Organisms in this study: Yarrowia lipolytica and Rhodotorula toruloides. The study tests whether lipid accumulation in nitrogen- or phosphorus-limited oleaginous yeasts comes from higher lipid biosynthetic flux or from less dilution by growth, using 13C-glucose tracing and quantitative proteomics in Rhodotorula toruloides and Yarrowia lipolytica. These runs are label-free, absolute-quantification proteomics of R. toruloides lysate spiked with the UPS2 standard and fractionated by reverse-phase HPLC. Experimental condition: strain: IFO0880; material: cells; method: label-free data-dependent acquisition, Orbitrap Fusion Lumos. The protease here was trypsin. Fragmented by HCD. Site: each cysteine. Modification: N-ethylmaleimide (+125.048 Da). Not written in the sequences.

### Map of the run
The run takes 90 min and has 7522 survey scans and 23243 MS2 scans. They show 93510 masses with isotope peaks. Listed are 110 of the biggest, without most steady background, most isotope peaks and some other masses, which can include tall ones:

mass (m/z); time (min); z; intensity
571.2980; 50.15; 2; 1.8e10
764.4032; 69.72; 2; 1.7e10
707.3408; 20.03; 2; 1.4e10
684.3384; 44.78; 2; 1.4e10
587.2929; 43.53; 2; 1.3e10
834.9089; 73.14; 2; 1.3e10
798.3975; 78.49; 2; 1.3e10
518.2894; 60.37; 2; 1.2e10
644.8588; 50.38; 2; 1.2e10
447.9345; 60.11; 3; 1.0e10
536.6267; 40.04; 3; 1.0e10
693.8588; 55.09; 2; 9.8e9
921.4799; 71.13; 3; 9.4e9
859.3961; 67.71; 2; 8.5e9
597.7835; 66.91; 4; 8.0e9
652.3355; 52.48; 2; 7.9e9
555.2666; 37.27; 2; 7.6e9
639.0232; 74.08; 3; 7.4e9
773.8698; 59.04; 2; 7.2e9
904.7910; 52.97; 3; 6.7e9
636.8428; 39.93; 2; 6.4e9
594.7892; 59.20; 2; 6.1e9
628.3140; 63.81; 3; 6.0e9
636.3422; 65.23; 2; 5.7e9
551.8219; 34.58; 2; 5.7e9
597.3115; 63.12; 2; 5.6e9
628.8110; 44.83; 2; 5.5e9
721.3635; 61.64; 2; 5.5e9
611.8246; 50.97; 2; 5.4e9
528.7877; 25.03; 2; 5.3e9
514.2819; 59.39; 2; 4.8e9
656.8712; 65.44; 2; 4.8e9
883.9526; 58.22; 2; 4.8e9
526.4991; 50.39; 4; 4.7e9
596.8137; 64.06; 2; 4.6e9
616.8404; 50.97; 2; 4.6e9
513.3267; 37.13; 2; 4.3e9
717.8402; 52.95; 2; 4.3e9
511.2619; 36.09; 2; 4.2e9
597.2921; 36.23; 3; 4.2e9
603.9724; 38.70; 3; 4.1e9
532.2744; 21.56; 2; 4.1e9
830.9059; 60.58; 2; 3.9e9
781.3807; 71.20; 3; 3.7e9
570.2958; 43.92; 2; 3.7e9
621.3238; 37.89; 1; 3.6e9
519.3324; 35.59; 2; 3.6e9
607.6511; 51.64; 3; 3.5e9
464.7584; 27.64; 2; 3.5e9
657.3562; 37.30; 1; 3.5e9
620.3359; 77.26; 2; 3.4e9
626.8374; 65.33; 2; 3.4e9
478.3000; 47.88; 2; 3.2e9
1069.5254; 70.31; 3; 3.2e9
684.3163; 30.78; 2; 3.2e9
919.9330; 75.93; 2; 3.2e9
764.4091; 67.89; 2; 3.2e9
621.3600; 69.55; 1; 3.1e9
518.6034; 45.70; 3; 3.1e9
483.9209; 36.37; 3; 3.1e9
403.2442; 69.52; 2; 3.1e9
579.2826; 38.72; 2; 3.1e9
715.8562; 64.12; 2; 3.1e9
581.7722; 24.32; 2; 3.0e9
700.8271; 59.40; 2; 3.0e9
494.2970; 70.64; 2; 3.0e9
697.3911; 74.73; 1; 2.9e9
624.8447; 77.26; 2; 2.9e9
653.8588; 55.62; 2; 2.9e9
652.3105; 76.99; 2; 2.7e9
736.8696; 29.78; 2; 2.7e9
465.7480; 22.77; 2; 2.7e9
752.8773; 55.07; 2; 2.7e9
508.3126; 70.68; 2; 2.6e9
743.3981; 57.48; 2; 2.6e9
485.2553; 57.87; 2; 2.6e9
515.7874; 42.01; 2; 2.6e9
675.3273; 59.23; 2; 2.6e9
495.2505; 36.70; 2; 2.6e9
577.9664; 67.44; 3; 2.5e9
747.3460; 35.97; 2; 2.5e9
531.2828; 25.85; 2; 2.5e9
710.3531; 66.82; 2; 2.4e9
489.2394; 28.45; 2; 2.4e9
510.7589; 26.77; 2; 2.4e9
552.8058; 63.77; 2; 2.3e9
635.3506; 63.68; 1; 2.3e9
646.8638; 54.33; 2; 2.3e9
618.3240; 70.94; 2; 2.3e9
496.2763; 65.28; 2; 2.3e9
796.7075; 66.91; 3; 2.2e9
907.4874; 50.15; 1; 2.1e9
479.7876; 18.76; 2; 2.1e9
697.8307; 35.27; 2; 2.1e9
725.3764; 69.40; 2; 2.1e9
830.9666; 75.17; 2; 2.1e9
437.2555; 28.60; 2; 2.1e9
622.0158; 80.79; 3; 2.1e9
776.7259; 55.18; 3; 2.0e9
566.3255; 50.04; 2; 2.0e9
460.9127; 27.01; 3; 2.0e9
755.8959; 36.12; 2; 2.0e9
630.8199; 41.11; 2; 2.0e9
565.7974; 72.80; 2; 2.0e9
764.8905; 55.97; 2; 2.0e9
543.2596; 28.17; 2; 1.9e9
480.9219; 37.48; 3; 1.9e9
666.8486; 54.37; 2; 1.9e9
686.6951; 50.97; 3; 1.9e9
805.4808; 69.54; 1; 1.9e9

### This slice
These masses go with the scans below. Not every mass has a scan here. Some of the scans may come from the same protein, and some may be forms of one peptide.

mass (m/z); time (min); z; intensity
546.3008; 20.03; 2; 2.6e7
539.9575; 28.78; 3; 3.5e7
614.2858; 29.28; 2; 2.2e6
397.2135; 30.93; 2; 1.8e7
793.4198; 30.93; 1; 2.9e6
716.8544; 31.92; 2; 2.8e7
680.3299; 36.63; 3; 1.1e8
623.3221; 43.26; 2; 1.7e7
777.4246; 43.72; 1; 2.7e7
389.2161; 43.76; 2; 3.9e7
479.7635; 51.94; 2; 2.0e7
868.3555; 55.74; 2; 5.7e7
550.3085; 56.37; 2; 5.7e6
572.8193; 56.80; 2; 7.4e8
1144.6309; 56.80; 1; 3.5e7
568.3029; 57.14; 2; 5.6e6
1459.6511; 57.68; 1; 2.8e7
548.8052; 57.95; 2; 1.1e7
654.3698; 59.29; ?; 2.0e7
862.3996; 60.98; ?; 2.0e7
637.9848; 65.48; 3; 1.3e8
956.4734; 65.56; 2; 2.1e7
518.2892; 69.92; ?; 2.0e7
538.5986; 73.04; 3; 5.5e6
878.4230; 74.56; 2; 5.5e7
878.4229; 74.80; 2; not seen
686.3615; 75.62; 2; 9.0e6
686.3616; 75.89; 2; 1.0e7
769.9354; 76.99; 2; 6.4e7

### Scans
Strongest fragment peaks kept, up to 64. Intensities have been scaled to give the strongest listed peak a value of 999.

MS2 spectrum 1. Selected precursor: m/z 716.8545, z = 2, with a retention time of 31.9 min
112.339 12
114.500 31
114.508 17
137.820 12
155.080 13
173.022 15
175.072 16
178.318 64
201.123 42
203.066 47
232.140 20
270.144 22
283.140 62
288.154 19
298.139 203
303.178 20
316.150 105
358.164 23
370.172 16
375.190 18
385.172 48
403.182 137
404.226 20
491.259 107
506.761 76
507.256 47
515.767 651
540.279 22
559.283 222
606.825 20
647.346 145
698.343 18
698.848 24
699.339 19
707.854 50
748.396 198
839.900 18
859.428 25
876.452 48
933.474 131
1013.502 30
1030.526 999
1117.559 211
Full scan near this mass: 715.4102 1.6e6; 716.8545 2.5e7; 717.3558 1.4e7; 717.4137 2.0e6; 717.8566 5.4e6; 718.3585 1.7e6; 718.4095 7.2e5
Fragment ions: 232.140 y2+ | 303.178 y3+ | 404.226 y4+ | 491.259 y5+ | 647.346 y7+ | 748.396 y8+ | 876.452 y9+ | 933.474 y10+ | 1030.526 y11+ | 515.767 y11++ | 1117.559 y12+ | 559.283 y12++ | 203.066 b2+ | 316.150 b3+ | 403.182 b4+ | 859.428 y9-NH3+ | 1013.502 y11-NH3+ | 506.761 y11-H2O++ | 507.256 y11-NH3++ | 606.825 y13-H2O++ | 298.139 b3-H2O+ | 385.172 b4-H2O+ | 175.072 a2+ | 288.154 a3+ | 375.190 a4+ | 707.854 parent-H2O++ | 155.080 int PG | 201.123 int SL | 283.140 int PGQ | 370.172 int SPGQ | 540.279 int PGQTGV
Sequences that fit:
#1 DSLSPGQTGVSTAGR: confident, 99%

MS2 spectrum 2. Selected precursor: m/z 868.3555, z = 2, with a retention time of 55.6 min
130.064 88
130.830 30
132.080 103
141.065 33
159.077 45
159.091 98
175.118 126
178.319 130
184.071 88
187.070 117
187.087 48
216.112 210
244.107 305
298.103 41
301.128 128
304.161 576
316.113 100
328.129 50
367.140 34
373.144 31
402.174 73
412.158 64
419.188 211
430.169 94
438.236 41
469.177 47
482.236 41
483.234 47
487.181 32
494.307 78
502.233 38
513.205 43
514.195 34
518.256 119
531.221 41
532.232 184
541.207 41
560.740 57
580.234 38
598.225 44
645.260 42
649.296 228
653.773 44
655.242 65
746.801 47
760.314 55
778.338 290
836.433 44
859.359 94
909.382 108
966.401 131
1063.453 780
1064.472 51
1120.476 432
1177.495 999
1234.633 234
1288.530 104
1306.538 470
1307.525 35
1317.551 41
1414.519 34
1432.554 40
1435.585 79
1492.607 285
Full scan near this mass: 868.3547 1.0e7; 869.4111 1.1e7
Fragment ions: 175.118 y1+ | 304.161 y2+ | 419.188 y3+ | 518.256 y4+ | 649.296 y5+ | 778.338 y6+ | 909.382 y7+ | 966.401 y8+ | 1063.453 y9+ | 532.232 y9++ | 1120.476 y10+ | 560.740 y10++ | 1177.495 y11+ | 1306.538 y12+ | 653.773 y12++ | 1435.585 y13+ | 1492.607 y14+ | 746.801 y14++ | 244.107 b2+ | 301.128 b3+ | 430.169 b4+ | 1432.554 b14+ | 1288.530 y12-H2O+ | 645.260 y12-NH3++ | 412.158 b4-H2O+ | 541.207 b5-H2O+ | 598.225 b6-H2O+ | 655.242 b7-H2O+ | 216.112 a2+ | 402.174 a4+ | 859.359 parent-H2O++ | 159.077 int GE-CO | 187.070 int GE | 298.103 int GEE-H2O | 316.113 int GEE | 159.091 Imm-W
Sequences that fit:
#1 GWGEEGGPGMEMVDER: confident, 99%

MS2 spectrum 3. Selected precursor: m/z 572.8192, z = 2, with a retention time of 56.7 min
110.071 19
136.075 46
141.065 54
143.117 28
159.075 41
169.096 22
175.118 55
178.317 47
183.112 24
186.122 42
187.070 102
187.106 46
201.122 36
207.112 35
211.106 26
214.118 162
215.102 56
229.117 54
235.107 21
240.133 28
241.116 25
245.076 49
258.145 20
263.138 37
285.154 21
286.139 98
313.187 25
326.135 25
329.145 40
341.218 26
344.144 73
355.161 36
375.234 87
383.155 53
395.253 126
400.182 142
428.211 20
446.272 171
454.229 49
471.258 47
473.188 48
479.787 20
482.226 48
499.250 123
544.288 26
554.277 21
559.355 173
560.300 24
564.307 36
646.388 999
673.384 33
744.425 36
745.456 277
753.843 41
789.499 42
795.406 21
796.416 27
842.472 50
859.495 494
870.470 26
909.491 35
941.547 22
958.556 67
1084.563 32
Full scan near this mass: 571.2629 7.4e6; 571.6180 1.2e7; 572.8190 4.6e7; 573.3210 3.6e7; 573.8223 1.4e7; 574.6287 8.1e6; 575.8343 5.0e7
Fragment ions: 175.118 y1+ | 375.234 y3+ | 446.272 y4+ | 559.355 y5+ | 646.388 y6+ | 745.456 y7+ | 859.495 y8+ | 479.787 y9++ | 187.070 b2+ | 286.139 b3+ | 400.182 b4+ | 499.250 b5+ | 842.472 y8-NH3+ | 941.547 y9-NH3+ | 383.155 b4-NH3+ | 482.226 b5-NH3+ | 159.075 a2+ | 258.145 a3+ | 471.258 a5+ | 564.307 parent-NH3++ | 169.096 int VS-H2O | 183.112 int SL-H2O | 186.122 int VN-CO | 187.106 int VS | 201.122 int SL | 214.118 int VN | 215.102 int DV | 313.187 int VNV | 329.145 int DVN | 428.211 int DVNV
Sequences that fit:
#1 ADVNVSLASLR: confident, 99%

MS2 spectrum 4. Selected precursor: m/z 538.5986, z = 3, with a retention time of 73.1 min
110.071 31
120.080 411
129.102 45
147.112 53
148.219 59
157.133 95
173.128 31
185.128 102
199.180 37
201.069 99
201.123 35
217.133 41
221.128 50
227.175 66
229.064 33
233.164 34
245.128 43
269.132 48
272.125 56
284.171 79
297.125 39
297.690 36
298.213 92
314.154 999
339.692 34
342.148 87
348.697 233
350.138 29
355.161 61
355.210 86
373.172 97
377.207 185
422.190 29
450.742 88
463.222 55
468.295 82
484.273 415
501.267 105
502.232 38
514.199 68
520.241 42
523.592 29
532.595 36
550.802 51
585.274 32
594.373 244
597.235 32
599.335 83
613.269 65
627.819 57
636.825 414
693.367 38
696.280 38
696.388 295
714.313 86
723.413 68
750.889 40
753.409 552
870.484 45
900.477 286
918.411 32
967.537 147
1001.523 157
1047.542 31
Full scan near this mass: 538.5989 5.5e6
Fragment ions: 147.112 y1+ | 284.171 y2+ | 355.210 y3+ | 468.295 y4+ | 599.335 y5+ | 696.388 y6+ | 348.697 y6++ | 753.409 y7+ | 377.207 y7++ | 900.477 y8+ | 450.742 y8++ | 1001.523 y9+ | 501.267 y9++ | 550.802 y10++ | 636.825 y12++ | 693.367 y13++ | 342.148 b2+ | 514.199 b4+ | 613.269 b5+ | 714.313 b6+ | 918.411 b8+ | 129.102 y1-H2O+ | 627.819 y12-H2O++ | 201.069 a1+ | 314.154 a2+ | 585.274 a5+ | 532.595 parent-H2O+++ | 157.133 int LA-CO | 173.128 int VT-CO | 185.128 int LA | 201.123 int VT | 272.125 int GDV | 373.172 int GDVT | 463.222 int DVTF | 110.071 Imm-H | 120.080 Imm-F
Sequences that fit:
#1 CIGDVTFGPMLAHK: confident, 99%

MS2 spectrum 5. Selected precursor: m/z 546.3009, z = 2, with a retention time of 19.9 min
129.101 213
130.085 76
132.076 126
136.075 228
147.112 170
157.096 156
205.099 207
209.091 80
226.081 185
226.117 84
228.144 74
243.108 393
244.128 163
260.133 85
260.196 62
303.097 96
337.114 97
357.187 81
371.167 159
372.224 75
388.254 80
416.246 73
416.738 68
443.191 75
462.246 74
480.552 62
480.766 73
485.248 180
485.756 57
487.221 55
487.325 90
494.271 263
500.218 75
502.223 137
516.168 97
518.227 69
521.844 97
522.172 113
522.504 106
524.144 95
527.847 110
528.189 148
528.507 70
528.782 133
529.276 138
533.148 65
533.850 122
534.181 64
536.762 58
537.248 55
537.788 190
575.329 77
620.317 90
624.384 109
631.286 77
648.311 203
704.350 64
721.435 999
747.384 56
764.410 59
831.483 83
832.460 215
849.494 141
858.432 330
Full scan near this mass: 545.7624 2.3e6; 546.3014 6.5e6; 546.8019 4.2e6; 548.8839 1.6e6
Fragment ions: 147.112 y1+ | 260.196 y2+ | 388.254 y3+ | 487.325 y4+ | 624.384 y5+ | 721.435 y6+ | 849.494 y7+ | 243.108 b2+ | 371.167 b3+ | 704.350 b6+ | 129.101 y1-H2O+ | 130.085 y1-NH3+ | 832.460 y7-NH3+ | 416.738 y7-NH3++ | 480.766 y8-NH3++ | 226.081 b2-NH3+ | 537.788 parent-NH3++ | 462.246 int QPHV | 575.329 int PHVQI
Sequences that fit:
#1 NQQPHVQIK: confident, 99%

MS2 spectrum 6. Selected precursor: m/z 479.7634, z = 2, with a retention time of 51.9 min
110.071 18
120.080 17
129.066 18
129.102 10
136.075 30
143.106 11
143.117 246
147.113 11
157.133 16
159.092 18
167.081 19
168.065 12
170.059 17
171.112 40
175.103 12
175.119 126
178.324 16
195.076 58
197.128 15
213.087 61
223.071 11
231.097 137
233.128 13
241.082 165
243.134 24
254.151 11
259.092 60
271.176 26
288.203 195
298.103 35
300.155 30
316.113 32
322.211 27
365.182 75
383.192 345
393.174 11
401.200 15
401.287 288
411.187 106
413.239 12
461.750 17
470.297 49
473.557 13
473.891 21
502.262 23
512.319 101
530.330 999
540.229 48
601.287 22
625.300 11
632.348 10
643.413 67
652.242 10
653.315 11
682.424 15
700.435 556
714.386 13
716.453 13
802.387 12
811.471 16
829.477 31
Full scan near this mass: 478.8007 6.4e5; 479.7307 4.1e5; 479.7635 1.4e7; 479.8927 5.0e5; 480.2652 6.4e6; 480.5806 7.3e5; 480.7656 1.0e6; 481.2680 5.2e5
Fragment ions: 175.119 y1+ | 288.203 y2+ | 401.287 y3+ | 530.330 y4+ | 643.413 y5+ | 322.211 y5++ | 700.435 y6+ | 829.477 y7+ | 259.092 b2+ | 316.113 b3+ | 271.176 y2-NH3+ | 512.319 y4-H2O+ | 682.424 y6-H2O+ | 811.471 y7-H2O+ | 241.082 b2-H2O+ | 298.103 b3-H2O+ | 411.187 b4-H2O+ | 540.229 b5-H2O+ | 653.315 b6-H2O+ | 231.097 a2+ | 143.117 int GI-CO | 171.112 int GI | 243.134 int IE | 300.155 int EGI | 413.239 int GIEI
Sequences that fit:
#1 EEGIEILR: confident, 99%

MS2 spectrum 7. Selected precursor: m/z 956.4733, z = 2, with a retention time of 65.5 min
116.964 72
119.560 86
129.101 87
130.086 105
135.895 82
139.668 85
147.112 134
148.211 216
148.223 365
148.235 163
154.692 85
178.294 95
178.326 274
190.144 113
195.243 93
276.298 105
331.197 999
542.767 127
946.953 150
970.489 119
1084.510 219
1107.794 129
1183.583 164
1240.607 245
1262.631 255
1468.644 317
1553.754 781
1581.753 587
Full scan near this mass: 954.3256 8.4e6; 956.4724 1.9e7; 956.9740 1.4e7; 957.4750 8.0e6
Fragment ions: 147.112 y1+ | 331.197 y3+ | 970.489 b9+ | 1084.510 b10+ | 542.767 b10++ | 1183.583 b11+ | 1240.607 b12+ | 1468.644 b13+ | 1581.753 b14+ | 129.101 y1-H2O+ | 130.086 y1-NH3+ | 1553.754 a14+
Sequences that fit:
#1 RGSLGGTCLNVGCIPSK: fairly confident, 90%

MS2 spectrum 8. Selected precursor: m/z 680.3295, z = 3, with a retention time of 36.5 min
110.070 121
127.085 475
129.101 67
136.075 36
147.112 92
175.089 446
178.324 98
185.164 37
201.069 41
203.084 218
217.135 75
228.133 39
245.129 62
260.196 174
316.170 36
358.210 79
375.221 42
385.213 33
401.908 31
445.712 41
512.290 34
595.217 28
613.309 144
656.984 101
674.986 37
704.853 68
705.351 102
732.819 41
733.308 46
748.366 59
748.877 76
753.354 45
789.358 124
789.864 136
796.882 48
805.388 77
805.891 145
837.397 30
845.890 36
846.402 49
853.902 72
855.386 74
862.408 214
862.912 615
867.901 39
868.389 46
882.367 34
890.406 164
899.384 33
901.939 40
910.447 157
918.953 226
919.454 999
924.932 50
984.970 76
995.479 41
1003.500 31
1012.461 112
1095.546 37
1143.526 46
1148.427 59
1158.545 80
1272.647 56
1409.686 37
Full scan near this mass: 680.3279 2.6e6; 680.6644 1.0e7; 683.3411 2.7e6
Fragment ions: 147.112 y1+ | 260.196 y2+ | 375.221 y3+ | 512.290 y4+ | 995.479 y8+ | 1158.545 y9+ | 704.853 y11++ | 748.366 y12++ | 805.388 y13++ | 862.408 y14++ | 918.953 y15++ | 203.084 b2+ | 316.170 b3+ | 890.406 b15++ | 129.101 y1-H2O+ | 796.882 y13-NH3++ | 853.902 y14-NH3++ | 910.447 y15-NH3++ | 175.089 a2+ | 110.070 Imm-H | 136.075 Imm-Y | 705.351 y11++ isotope | 805.891 y13++ isotope
Sequences that fit:
#1 AMLNNSHIYH[Oxidation]QTTHDLK: tentative, 55%
#2 AMLNNSHIYHQTTH[Oxidation]DLK: doubtful, 15%
#3 anything else: doubtful, 30%

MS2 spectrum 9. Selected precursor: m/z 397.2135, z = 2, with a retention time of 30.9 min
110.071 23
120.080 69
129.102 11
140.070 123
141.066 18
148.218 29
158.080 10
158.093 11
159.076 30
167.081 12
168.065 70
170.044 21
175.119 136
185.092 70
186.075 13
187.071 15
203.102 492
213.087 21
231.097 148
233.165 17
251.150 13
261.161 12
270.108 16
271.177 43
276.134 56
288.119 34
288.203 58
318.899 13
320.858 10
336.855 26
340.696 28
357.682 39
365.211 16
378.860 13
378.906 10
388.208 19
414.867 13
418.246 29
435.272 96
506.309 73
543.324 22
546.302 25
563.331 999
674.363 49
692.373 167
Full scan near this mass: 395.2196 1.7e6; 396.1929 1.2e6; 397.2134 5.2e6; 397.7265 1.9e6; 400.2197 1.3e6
Fragment ions: 175.119 y1+ | 288.203 y2+ | 435.272 y3+ | 506.309 y4+ | 563.331 y5+ | 692.373 y6+ | 231.097 b2+ | 288.119 b3+ | 158.093 y1-NH3+ | 271.177 y2-NH3+ | 418.246 y3-NH3+ | 546.302 y5-NH3+ | 674.363 y6-H2O+ | 213.087 b2-H2O+ | 270.108 b3-H2O+ | 203.102 a2+ | 388.208 parent-H2O++ | 159.076 int EG-CO | 187.071 int EG | 233.165 int FI-CO | 261.161 int FI | 276.134 int GAF | 120.080 Imm-F
Sequences that fit:
#1 TEGAFIR: confident, 99%

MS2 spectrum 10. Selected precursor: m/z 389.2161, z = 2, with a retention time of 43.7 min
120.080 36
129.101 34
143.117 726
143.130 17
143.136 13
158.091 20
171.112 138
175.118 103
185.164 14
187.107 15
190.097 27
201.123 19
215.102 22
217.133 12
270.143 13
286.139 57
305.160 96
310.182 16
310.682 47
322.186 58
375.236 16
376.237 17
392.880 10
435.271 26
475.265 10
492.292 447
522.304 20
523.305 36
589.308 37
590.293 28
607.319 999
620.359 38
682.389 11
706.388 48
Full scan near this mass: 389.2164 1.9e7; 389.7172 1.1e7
Fragment ions: 175.118 y1+ | 322.186 y2+ | 435.271 y3+ | 492.292 y4+ | 607.319 y5+ | 706.388 y6+ | 171.112 b2+ | 286.139 b3+ | 158.091 y1-NH3+ | 305.160 y2-NH3+ | 475.265 y4-NH3+ | 589.308 y5-H2O+ | 590.293 y5-NH3+ | 143.117 a2+ | 187.107 int VD-CO | 215.102 int VD | 120.080 Imm-F
Sequences that fit:
#1 AVDGIFR: fairly confident, 95%

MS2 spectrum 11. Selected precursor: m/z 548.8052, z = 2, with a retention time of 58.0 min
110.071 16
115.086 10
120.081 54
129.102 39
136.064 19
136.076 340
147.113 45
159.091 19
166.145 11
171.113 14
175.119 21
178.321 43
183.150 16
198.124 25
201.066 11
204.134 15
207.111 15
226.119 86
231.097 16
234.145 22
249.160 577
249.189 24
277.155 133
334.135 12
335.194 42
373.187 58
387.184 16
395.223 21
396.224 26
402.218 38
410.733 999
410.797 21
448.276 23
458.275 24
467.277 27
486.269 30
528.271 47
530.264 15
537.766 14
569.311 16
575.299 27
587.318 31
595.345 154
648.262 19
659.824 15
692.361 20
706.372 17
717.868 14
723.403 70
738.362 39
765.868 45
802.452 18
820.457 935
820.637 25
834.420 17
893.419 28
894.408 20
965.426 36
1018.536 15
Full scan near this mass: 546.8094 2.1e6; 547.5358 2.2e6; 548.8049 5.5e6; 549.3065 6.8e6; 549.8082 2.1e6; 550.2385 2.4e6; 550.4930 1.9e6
Fragment ions: 147.113 y1+ | 234.145 y2+ | 335.194 y3+ | 448.276 y4+ | 595.345 y5+ | 723.403 y6+ | 820.457 y7+ | 410.733 y7++ | 467.277 y8++ | 277.155 b2+ | 129.102 y1-H2O+ | 706.372 y6-NH3+ | 802.452 y7-H2O+ | 402.218 y7-NH3++ | 249.160 a2+ | 198.124 int PQ-CO | 226.119 int PQ | 373.187 int PQF | 486.269 int LPQF | 587.318 int PQFIT | 120.081 Imm-F | 136.076 Imm-Y
Sequences that fit:
#1 YLPQFITSK: confident, 99%

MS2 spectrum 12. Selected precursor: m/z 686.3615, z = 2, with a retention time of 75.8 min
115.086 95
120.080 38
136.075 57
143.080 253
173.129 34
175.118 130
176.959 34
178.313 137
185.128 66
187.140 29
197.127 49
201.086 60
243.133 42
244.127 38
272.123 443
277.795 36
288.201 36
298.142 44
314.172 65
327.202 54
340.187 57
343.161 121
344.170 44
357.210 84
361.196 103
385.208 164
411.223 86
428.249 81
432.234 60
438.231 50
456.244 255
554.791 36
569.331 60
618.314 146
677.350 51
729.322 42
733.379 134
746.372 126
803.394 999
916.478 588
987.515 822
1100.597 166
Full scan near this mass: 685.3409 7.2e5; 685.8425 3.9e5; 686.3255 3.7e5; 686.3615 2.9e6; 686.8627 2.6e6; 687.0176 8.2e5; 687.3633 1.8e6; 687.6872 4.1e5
Fragment ions: 175.118 y1+ | 361.196 y2+ | 432.234 y3+ | 618.314 y4+ | 746.372 y5+ | 803.394 y6+ | 916.478 y7+ | 987.515 y8+ | 1100.597 y9+ | 143.080 b2+ | 272.123 b3+ | 385.208 b4+ | 456.244 b5+ | 569.331 b6+ | 344.170 y2-NH3+ | 438.231 b5-H2O+ | 115.086 a2+ | 244.127 a3+ | 357.210 a4+ | 428.249 a5+ | 677.350 parent-H2O++ | 185.128 int LA | 201.086 int AE | 243.133 int EL | 314.172 int AEL
Sequences that fit:
#1 AAELALGQWAWR: tentative, 50%
#2 AAEIALGQWAWR: tentative, 50%

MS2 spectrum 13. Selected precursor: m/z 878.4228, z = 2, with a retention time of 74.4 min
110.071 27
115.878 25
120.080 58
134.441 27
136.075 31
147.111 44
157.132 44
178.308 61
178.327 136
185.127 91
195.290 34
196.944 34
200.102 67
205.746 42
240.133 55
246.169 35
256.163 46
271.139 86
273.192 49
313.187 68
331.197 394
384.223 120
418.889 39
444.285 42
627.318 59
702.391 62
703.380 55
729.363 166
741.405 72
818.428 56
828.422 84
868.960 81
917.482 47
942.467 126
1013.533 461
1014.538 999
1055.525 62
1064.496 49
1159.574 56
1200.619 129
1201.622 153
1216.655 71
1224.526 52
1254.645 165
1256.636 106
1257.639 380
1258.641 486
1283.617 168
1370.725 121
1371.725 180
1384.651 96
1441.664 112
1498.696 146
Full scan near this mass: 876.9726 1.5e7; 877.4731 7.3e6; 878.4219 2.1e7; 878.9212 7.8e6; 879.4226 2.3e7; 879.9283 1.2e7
Fragment ions: 147.111 y1+ | 331.197 y3+ | 444.285 y4+ | 729.363 y6+ | 828.422 y7+ | 942.467 y8+ | 1283.617 y10+ | 1384.651 y11+ | 1441.664 y12+ | 1498.696 y13+ | 313.187 y3-H2O+ | 240.133 b3-H2O+ | 271.139 int NVG
Sequences that fit:
#1 GSLGGTCLNVGCIPSK: confident, 99%
Another precursor seems to contribute: IAAQLGWPVDASANALR/2 at m/z 876.97, with 185.127 b2+ | 256.163 b3+ | 384.223 b4+ | 1013.533 y10+ | 1256.636 y12+

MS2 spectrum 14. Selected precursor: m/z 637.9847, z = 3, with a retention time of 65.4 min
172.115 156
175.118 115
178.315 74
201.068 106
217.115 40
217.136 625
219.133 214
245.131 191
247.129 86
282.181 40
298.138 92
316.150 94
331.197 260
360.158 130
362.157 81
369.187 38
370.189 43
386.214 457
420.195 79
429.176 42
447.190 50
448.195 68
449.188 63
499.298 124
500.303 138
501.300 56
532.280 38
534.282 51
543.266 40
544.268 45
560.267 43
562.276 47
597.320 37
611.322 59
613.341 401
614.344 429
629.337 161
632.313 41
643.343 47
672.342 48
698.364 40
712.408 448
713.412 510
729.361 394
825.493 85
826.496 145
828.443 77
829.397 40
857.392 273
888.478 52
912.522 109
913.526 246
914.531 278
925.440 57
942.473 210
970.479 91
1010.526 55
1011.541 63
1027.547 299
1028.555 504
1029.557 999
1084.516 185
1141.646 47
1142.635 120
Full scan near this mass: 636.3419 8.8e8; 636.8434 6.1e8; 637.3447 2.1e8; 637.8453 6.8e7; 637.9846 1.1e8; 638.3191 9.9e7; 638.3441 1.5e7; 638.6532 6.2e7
The same neutral mass as scan 7, at another charge and at about the same time. Recurring here: scan 7's b9+, b10+ and y3+.
Fragment ions: 331.197 y3+ | 672.342 y5+ | 729.361 y6+ | 942.473 y8+ | 629.337 b7+ | 857.392 b8+ | 970.479 b9+ | 1084.516 b10+ | 217.115 y2-NH3+ | 925.440 y8-NH3+ | 611.322 b7-H2O+ | 420.195 b8-H2O++ | 829.397 a8+ | 632.313 parent-NH3+++
Sequences that fit:
#1 RGSLGGTCLNVGCIPSK: fairly confident, 90%

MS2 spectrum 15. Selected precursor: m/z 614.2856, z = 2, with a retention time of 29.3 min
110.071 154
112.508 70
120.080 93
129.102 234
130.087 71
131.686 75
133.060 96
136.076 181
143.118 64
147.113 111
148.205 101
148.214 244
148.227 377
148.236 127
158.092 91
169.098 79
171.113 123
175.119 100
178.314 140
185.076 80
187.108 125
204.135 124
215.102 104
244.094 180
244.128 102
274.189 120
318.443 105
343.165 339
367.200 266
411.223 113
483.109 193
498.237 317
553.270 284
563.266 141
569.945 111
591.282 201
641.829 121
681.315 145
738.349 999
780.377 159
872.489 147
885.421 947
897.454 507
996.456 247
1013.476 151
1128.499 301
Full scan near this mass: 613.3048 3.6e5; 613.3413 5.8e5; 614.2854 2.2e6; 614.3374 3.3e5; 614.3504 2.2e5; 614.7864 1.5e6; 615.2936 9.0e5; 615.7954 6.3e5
Fragment ions: 147.113 y1+ | 204.135 y2+ | 367.200 y3+ | 553.270 y5+ | 681.315 y6+ | 738.349 y7+ | 885.421 y8+ | 1013.476 y9+ | 1128.499 y10+ | 215.102 b2+ | 343.165 b3+ | 129.102 y1-H2O+ | 130.087 y1-NH3+ | 996.456 y9-NH3+ | 498.237 y9-H2O++ | 187.108 a2+ | 244.094 int DQ | 120.080 Imm-F | 136.076 Imm-Y
Sequences that fit:
#1 VDQFGQGEYGK: confident, 99%

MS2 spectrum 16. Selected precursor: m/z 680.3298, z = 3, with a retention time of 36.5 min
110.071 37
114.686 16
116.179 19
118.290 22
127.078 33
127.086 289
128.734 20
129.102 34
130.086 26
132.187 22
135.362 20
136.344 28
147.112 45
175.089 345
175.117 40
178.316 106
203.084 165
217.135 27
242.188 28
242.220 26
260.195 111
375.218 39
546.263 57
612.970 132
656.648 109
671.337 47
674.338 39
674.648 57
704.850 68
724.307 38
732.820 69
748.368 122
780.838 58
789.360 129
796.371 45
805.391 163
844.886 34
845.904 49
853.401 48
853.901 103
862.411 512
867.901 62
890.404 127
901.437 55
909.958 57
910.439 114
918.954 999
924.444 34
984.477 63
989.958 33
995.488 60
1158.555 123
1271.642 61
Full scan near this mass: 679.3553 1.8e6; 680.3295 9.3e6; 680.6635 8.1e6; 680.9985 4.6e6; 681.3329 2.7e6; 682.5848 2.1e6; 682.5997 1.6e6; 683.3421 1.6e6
Fragment ions: 147.112 y1+ | 260.195 y2+ | 375.218 y3+ | 995.488 y8+ | 1158.555 y9+ | 1271.642 y10+ | 704.850 y11++ | 748.368 y12++ | 805.391 y13++ | 862.411 y14++ | 918.954 y15++ | 612.970 y15+++ | 984.477 y16++ | 656.648 y16+++ | 203.084 b2+ | 890.404 b15++ | 129.102 y1-H2O+ | 130.086 y1-NH3+ | 242.188 y2-H2O+ | 796.371 y13-H2O++ | 853.401 y14-H2O++ | 853.901 y14-NH3++ | 909.958 y15-H2O++ | 910.439 y15-NH3++ | 175.089 a2+ | 674.338 parent-H2O+++ | 674.648 parent-NH3+++ | 110.071 Imm-H
Sequences that fit:
#1 AMLNNSHIYH[Oxidation]QTTHDLK: doubtful, 35%
#2 AMLNNSHIYHQTTH[Oxidation]DLK: doubtful, 35%
#3 anything else: doubtful, 30%

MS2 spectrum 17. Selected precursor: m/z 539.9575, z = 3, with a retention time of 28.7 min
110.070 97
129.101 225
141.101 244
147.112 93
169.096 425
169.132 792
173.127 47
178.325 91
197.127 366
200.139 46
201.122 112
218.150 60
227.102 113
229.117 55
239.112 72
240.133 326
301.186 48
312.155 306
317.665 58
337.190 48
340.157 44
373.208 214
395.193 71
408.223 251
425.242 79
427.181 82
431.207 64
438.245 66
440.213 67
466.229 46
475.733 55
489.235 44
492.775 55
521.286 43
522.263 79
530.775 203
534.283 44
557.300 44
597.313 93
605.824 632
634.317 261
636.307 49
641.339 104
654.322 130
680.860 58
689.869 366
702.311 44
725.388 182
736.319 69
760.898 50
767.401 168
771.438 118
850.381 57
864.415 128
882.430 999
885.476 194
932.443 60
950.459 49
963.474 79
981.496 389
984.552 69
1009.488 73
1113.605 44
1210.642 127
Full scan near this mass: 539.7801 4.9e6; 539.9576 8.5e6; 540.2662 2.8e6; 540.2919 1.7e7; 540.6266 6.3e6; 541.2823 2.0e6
Fragment ions: 147.112 y1+ | 373.208 y3+ | 771.438 y7+ | 885.476 y8+ | 984.552 y9+ | 492.775 y9++ | 1113.605 y10+ | 557.300 y10++ | 1210.642 y11+ | 605.824 y11++ | 641.339 y12++ | 689.869 y13++ | 725.388 y14++ | 760.898 y15++ | 169.096 b2+ | 240.133 b3+ | 337.190 b4+ | 408.223 b5+ | 634.317 b7+ | 129.101 y1-H2O+ | 597.313 y11-NH3++ | 680.860 y13-H2O++ | 141.101 a2+ | 534.283 parent-NH3+++ | 201.122 int EV-CO | 227.102 int PE | 229.117 int EV | 395.193 int PAPE | 440.213 int PEVN
Sequences that fit:
#1 PAAPAPEVNGNVKPEK: confident, 99%

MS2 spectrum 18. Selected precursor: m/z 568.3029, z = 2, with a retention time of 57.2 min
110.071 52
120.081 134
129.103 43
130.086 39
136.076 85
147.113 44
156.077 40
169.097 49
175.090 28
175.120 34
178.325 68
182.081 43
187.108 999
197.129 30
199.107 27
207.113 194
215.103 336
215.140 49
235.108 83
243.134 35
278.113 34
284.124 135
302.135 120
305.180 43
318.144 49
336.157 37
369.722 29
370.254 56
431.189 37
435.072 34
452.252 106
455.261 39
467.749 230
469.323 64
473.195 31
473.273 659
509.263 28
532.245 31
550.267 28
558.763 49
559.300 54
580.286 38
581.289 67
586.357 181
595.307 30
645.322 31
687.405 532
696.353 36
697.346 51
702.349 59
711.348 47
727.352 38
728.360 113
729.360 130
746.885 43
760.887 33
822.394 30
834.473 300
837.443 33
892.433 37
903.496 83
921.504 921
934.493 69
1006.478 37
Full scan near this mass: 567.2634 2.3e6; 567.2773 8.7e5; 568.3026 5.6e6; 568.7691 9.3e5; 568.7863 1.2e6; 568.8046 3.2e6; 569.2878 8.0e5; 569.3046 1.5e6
Fragment ions: 147.113 y1+ | 305.180 y3+ | 473.273 y5+ | 586.357 y6+ | 687.405 y7+ | 834.473 y8+ | 921.504 y9+ | 215.103 b2+ | 302.135 b3+ | 129.103 y1-H2O+ | 130.086 y1-NH3+ | 455.261 y5-H2O+ | 903.496 y9-H2O+ | 452.252 y9-H2O++ | 284.124 b3-H2O+ | 431.189 b4-H2O+ | 532.245 b5-H2O+ | 645.322 b6-H2O+ | 187.108 a2+ | 559.300 parent-H2O++ | 169.097 int PA | 197.129 int TI-H2O | 207.113 int SF-CO | 215.140 int TI | 235.108 int SF | 318.144 int SFT-H2O | 336.157 int SFT | 120.081 Imm-F
Sequences that fit:
#1 DVSFTIPAGTK: confident, 99%

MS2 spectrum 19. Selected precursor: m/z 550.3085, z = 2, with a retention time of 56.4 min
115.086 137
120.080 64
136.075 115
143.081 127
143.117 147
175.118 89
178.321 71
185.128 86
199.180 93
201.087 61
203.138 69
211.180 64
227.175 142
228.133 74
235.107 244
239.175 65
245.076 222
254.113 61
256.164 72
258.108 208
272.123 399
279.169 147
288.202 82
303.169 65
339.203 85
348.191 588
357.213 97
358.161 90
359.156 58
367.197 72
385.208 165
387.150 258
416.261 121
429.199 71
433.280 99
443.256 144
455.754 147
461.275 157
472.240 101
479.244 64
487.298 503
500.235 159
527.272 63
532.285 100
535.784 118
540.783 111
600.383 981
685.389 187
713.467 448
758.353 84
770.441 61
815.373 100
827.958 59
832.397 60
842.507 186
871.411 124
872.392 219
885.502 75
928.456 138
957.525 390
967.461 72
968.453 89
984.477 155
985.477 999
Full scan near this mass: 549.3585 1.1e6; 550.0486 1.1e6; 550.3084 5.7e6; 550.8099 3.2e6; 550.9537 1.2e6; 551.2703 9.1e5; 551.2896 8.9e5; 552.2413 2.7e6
Fragment ions: 175.118 y1+ | 288.202 y2+ | 416.261 y3+ | 487.298 y4+ | 600.383 y5+ | 713.467 y6+ | 842.507 y7+ | 143.081 b2+ | 258.108 b3+ | 387.150 b4+ | 500.235 b5+ | 115.086 a2+ | 359.156 a4+ | 472.240 a5+ | 358.161 int DEI | 429.199 int ADEI
Sequences that fit:
#1 AADEIIAQLR: confident, 99%

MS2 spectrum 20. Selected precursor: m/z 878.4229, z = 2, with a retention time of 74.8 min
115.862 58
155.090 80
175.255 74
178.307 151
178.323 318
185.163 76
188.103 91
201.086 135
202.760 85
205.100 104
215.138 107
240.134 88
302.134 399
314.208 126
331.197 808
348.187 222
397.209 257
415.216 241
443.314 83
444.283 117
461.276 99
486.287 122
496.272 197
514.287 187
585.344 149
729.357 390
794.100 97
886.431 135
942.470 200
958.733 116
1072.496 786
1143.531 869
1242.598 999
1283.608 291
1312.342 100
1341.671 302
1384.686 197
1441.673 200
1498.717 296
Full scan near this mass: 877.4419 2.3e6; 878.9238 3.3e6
Same precursor as scan 13 and at about the same time. Recurring here: that scan's y3+, y4+, y6+, y8+, y10+, y12+ and y13+.
Fragment ions: 331.197 y3+ | 444.283 y4+ | 729.357 y6+ | 942.470 y8+ | 1283.608 y10+ | 1441.673 y12+ | 1498.717 y13+ | 240.134 b3-H2O+
Sequences that fit:
#1 GSLGGTCLNVGCIPSK: confident, 99%
Another precursor seems to contribute: AETLVVAGEFDYLSNK/2 at m/z 878.44, with 201.086 b2+ | 302.134 b3+ | 348.187 y3+ | 415.216 b4+ | 514.287 b5+ | 886.431 y7+ | 1072.496 y9+ | 1143.531 y10+ | 1242.598 y11+ | 1341.671 y12+

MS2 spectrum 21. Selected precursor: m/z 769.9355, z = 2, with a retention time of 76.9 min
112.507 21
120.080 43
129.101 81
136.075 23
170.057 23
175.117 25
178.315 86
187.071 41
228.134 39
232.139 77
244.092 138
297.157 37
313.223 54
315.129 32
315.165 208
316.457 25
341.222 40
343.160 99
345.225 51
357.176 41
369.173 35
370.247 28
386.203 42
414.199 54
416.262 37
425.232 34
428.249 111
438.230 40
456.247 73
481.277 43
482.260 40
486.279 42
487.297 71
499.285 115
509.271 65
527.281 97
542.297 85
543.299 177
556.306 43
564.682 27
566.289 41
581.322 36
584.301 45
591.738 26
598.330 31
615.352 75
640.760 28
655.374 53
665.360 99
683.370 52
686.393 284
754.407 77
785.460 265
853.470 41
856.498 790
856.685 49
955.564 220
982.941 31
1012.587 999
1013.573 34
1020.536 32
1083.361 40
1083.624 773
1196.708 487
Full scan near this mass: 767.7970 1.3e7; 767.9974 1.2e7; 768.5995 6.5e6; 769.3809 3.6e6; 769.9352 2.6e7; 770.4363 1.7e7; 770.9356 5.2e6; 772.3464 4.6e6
Fragment ions: 175.117 y1+ | 232.139 y2+ | 345.225 y3+ | 416.262 y4+ | 487.297 y5+ | 615.352 y6+ | 686.393 y7+ | 785.460 y8+ | 856.498 y9+ | 955.564 y10+ | 1012.587 y11+ | 1083.624 y12+ | 1196.708 y13+ | 187.071 b2+ | 244.092 b3+ | 343.160 b4+ | 456.247 b5+ | 527.281 b6+ | 584.301 b7+ | 683.370 b8+ | 754.407 b9+ | 853.470 b10+ | 598.330 y6-NH3+ | 438.230 b5-H2O+ | 509.271 b6-H2O+ | 566.289 b7-H2O+ | 665.360 b8-H2O+ | 315.165 a4+ | 428.249 a5+ | 499.285 a6+ | 556.306 a7+ | 655.374 a8+ | 228.134 int AGV
Sequences that fit:
#1 GEGVLAGVAVAQAALGR: confident, 99%

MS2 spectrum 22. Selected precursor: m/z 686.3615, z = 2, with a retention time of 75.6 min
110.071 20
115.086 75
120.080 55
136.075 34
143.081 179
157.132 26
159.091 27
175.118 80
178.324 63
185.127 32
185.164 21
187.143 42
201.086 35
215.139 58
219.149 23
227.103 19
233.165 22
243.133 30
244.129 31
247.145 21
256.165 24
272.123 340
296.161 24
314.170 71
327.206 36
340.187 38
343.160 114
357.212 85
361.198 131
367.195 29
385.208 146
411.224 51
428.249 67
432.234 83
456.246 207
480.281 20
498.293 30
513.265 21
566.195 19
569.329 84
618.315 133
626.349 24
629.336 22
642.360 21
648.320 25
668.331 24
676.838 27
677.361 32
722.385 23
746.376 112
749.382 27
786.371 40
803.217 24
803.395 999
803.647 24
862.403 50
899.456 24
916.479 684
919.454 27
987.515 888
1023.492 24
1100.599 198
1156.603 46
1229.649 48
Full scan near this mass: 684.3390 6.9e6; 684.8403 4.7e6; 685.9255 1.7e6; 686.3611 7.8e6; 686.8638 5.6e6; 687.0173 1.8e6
Fragment ions: 175.118 y1+ | 361.198 y2+ | 432.234 y3+ | 618.315 y4+ | 746.376 y5+ | 803.395 y6+ | 916.479 y7+ | 987.515 y8+ | 1100.599 y9+ | 1229.649 y10+ | 143.081 b2+ | 272.123 b3+ | 385.208 b4+ | 456.246 b5+ | 569.329 b6+ | 626.349 b7+ | 786.371 y6-NH3+ | 899.456 y7-NH3+ | 367.195 b4-H2O+ | 115.086 a2+ | 244.129 a3+ | 357.212 a4+ | 428.249 a5+ | 677.361 parent-H2O++ | 157.132 int LA-CO | 185.127 int LA | 201.086 int AE | 215.139 int EL-CO | 243.133 int EL | 296.161 int AEL-H2O | 314.170 int AEL | 159.091 Imm-W
Sequences that fit:
#1 AAELALGQWAWR: tentative, 50%
#2 AAEIALGQWAWR: tentative, 50%

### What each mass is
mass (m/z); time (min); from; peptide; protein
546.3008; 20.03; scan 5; NQQPHVQIK; Bulb-type lectin domain-containing protein (A0A2T0AF01)
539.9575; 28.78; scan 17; PAAPAPEVNGNVKPEK; Zinc finger C2H2 LYAR-type domain-containing protein (A0A0K3CB74)
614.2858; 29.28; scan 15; VDQFGQGEYGK; Bulb-type lectin domain-containing protein (A0A2T0AF01)
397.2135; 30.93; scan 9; TEGAFIR; Bulb-type lectin domain-containing protein (A0A2T0AF01)
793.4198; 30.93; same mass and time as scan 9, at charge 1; TEGAFIR; Bulb-type lectin domain-containing protein (A0A2T0AF01)
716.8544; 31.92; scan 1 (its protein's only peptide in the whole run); DSLSPGQTGVSTAGR; RHTO0S25e01486g1_1 (A0A061BIW9) (rests on one peptide)
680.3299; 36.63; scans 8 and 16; AMLNNSHIYH[Oxidation]QTTHDLK (uncertain); Dihydrolipoyl dehydrogenase (A0A2T0A1Q7), if the peptide is right
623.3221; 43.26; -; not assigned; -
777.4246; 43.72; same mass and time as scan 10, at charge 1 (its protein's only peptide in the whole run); AVDGIFR; BY PROTMAP: gi|342319728|gb|EGU11675.1| Proteasome subunit alpha type [Rhodotorula glutinis ATCC 204091] (A0A0K3CCZ4) (rests on one peptide)
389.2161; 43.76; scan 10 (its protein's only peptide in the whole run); AVDGIFR; BY PROTMAP: gi|342319728|gb|EGU11675.1| Proteasome subunit alpha type [Rhodotorula glutinis ATCC 204091] (A0A0K3CCZ4) (rests on one peptide)
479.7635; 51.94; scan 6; EEGIEILR; BY PROTMAP: gi|342321061|gb|EGU12999.1| Proteophosphoglycan ppg4 [Rhodotorula glutinis ATCC 204091] (A0A0K3CBP0)
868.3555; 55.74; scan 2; GWGEEGGPGMEMVDER; Bulb-type lectin domain-containing protein (A0A2T0AF01)
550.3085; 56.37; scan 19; AADEIIAQLR; BY PROTMAP: gi|342321061|gb|EGU12999.1| Proteophosphoglycan ppg4 [Rhodotorula glutinis ATCC 204091] (A0A0K3CBP0)
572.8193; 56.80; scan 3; ADVNVSLASLR; Zinc finger C2H2 LYAR-type domain-containing protein (A0A0K3CB74)
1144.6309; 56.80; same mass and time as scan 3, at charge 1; ADVNVSLASLR; Zinc finger C2H2 LYAR-type domain-containing protein (A0A0K3CB74)
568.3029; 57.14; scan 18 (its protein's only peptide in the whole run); DVSFTIPAGTK; Iron-sulfur clusters transporter ATM1, mitochondrial (A0A0K3CD79) (rests on one peptide)
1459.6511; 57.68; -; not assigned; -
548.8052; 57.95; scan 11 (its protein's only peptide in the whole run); YLPQFITSK; Uncharacterized protein (A0A2T0ACH6) (rests on one peptide)
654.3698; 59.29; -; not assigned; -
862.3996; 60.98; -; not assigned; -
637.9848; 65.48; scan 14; RGSLGGTCLNVGCIPSK; Dihydrolipoyl dehydrogenase (A0A2T0A1Q7)
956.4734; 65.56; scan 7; RGSLGGTCLNVGCIPSK; Dihydrolipoyl dehydrogenase (A0A2T0A1Q7)
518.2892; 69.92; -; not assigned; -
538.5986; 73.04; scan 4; CIGDVTFGPMLAHK; Dihydrolipoyl dehydrogenase (A0A2T0A1Q7)
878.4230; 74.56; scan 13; GSLGGTCLNVGCIPSK; Dihydrolipoyl dehydrogenase (A0A2T0A1Q7)
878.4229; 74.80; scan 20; GSLGGTCLNVGCIPSK; Dihydrolipoyl dehydrogenase (A0A2T0A1Q7)
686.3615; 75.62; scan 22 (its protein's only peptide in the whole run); AAELALGQWAWR (I or L uncertain); Uncharacterized protein (A0A511KPW5) (rests on one peptide)
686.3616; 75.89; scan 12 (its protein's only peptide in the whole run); AAELALGQWAWR (I or L uncertain); Uncharacterized protein (A0A511KPW5) (rests on one peptide)
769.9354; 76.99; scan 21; GEGVLAGVAVAQAALGR; BY PROTMAP: gi|342321061|gb|EGU12999.1| Proteophosphoglycan ppg4 [Rhodotorula glutinis ATCC 204091] (A0A0K3CBP0)

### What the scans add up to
- Scans 2, 5, 9 and 15: 4 peptides of Bulb-type lectin domain-containing protein (AAT19DRAFT_11995, A0A2T0AF01). These scans cover residues 275-281, 444-454, 538-546 and 746-761 of its 770 residues.
- Scans 3 and 17: 2 peptides of Zinc finger C2H2 LYAR-type domain-containing protein (FGENESH: predicted gene_3.194, A0A0K3CB74). These scans cover residues 85-100 and 184-194 of its 235 residues.
- Scans 4, 7, 13, 14 and 20: 3 peptides of Dihydrolipoyl dehydrogenase (AAT19DRAFT_10040, A0A2T0A1Q7). These scans cover residues 68-84 and 345-358 of its 502 residues. Scans 8 and 16 may belong here too.
- Scans 6, 19 and 21: 3 peptides of BY PROTMAP: gi|342321061|gb|EGU12999.1| Proteophosphoglycan ppg4 [Rhodotorula glutinis ATCC 204091] (FGENESH: predicted gene_5.580, A0A0K3CBP0). These scans cover residues 501-508, 566-582 and 620-629 of its 661 residues.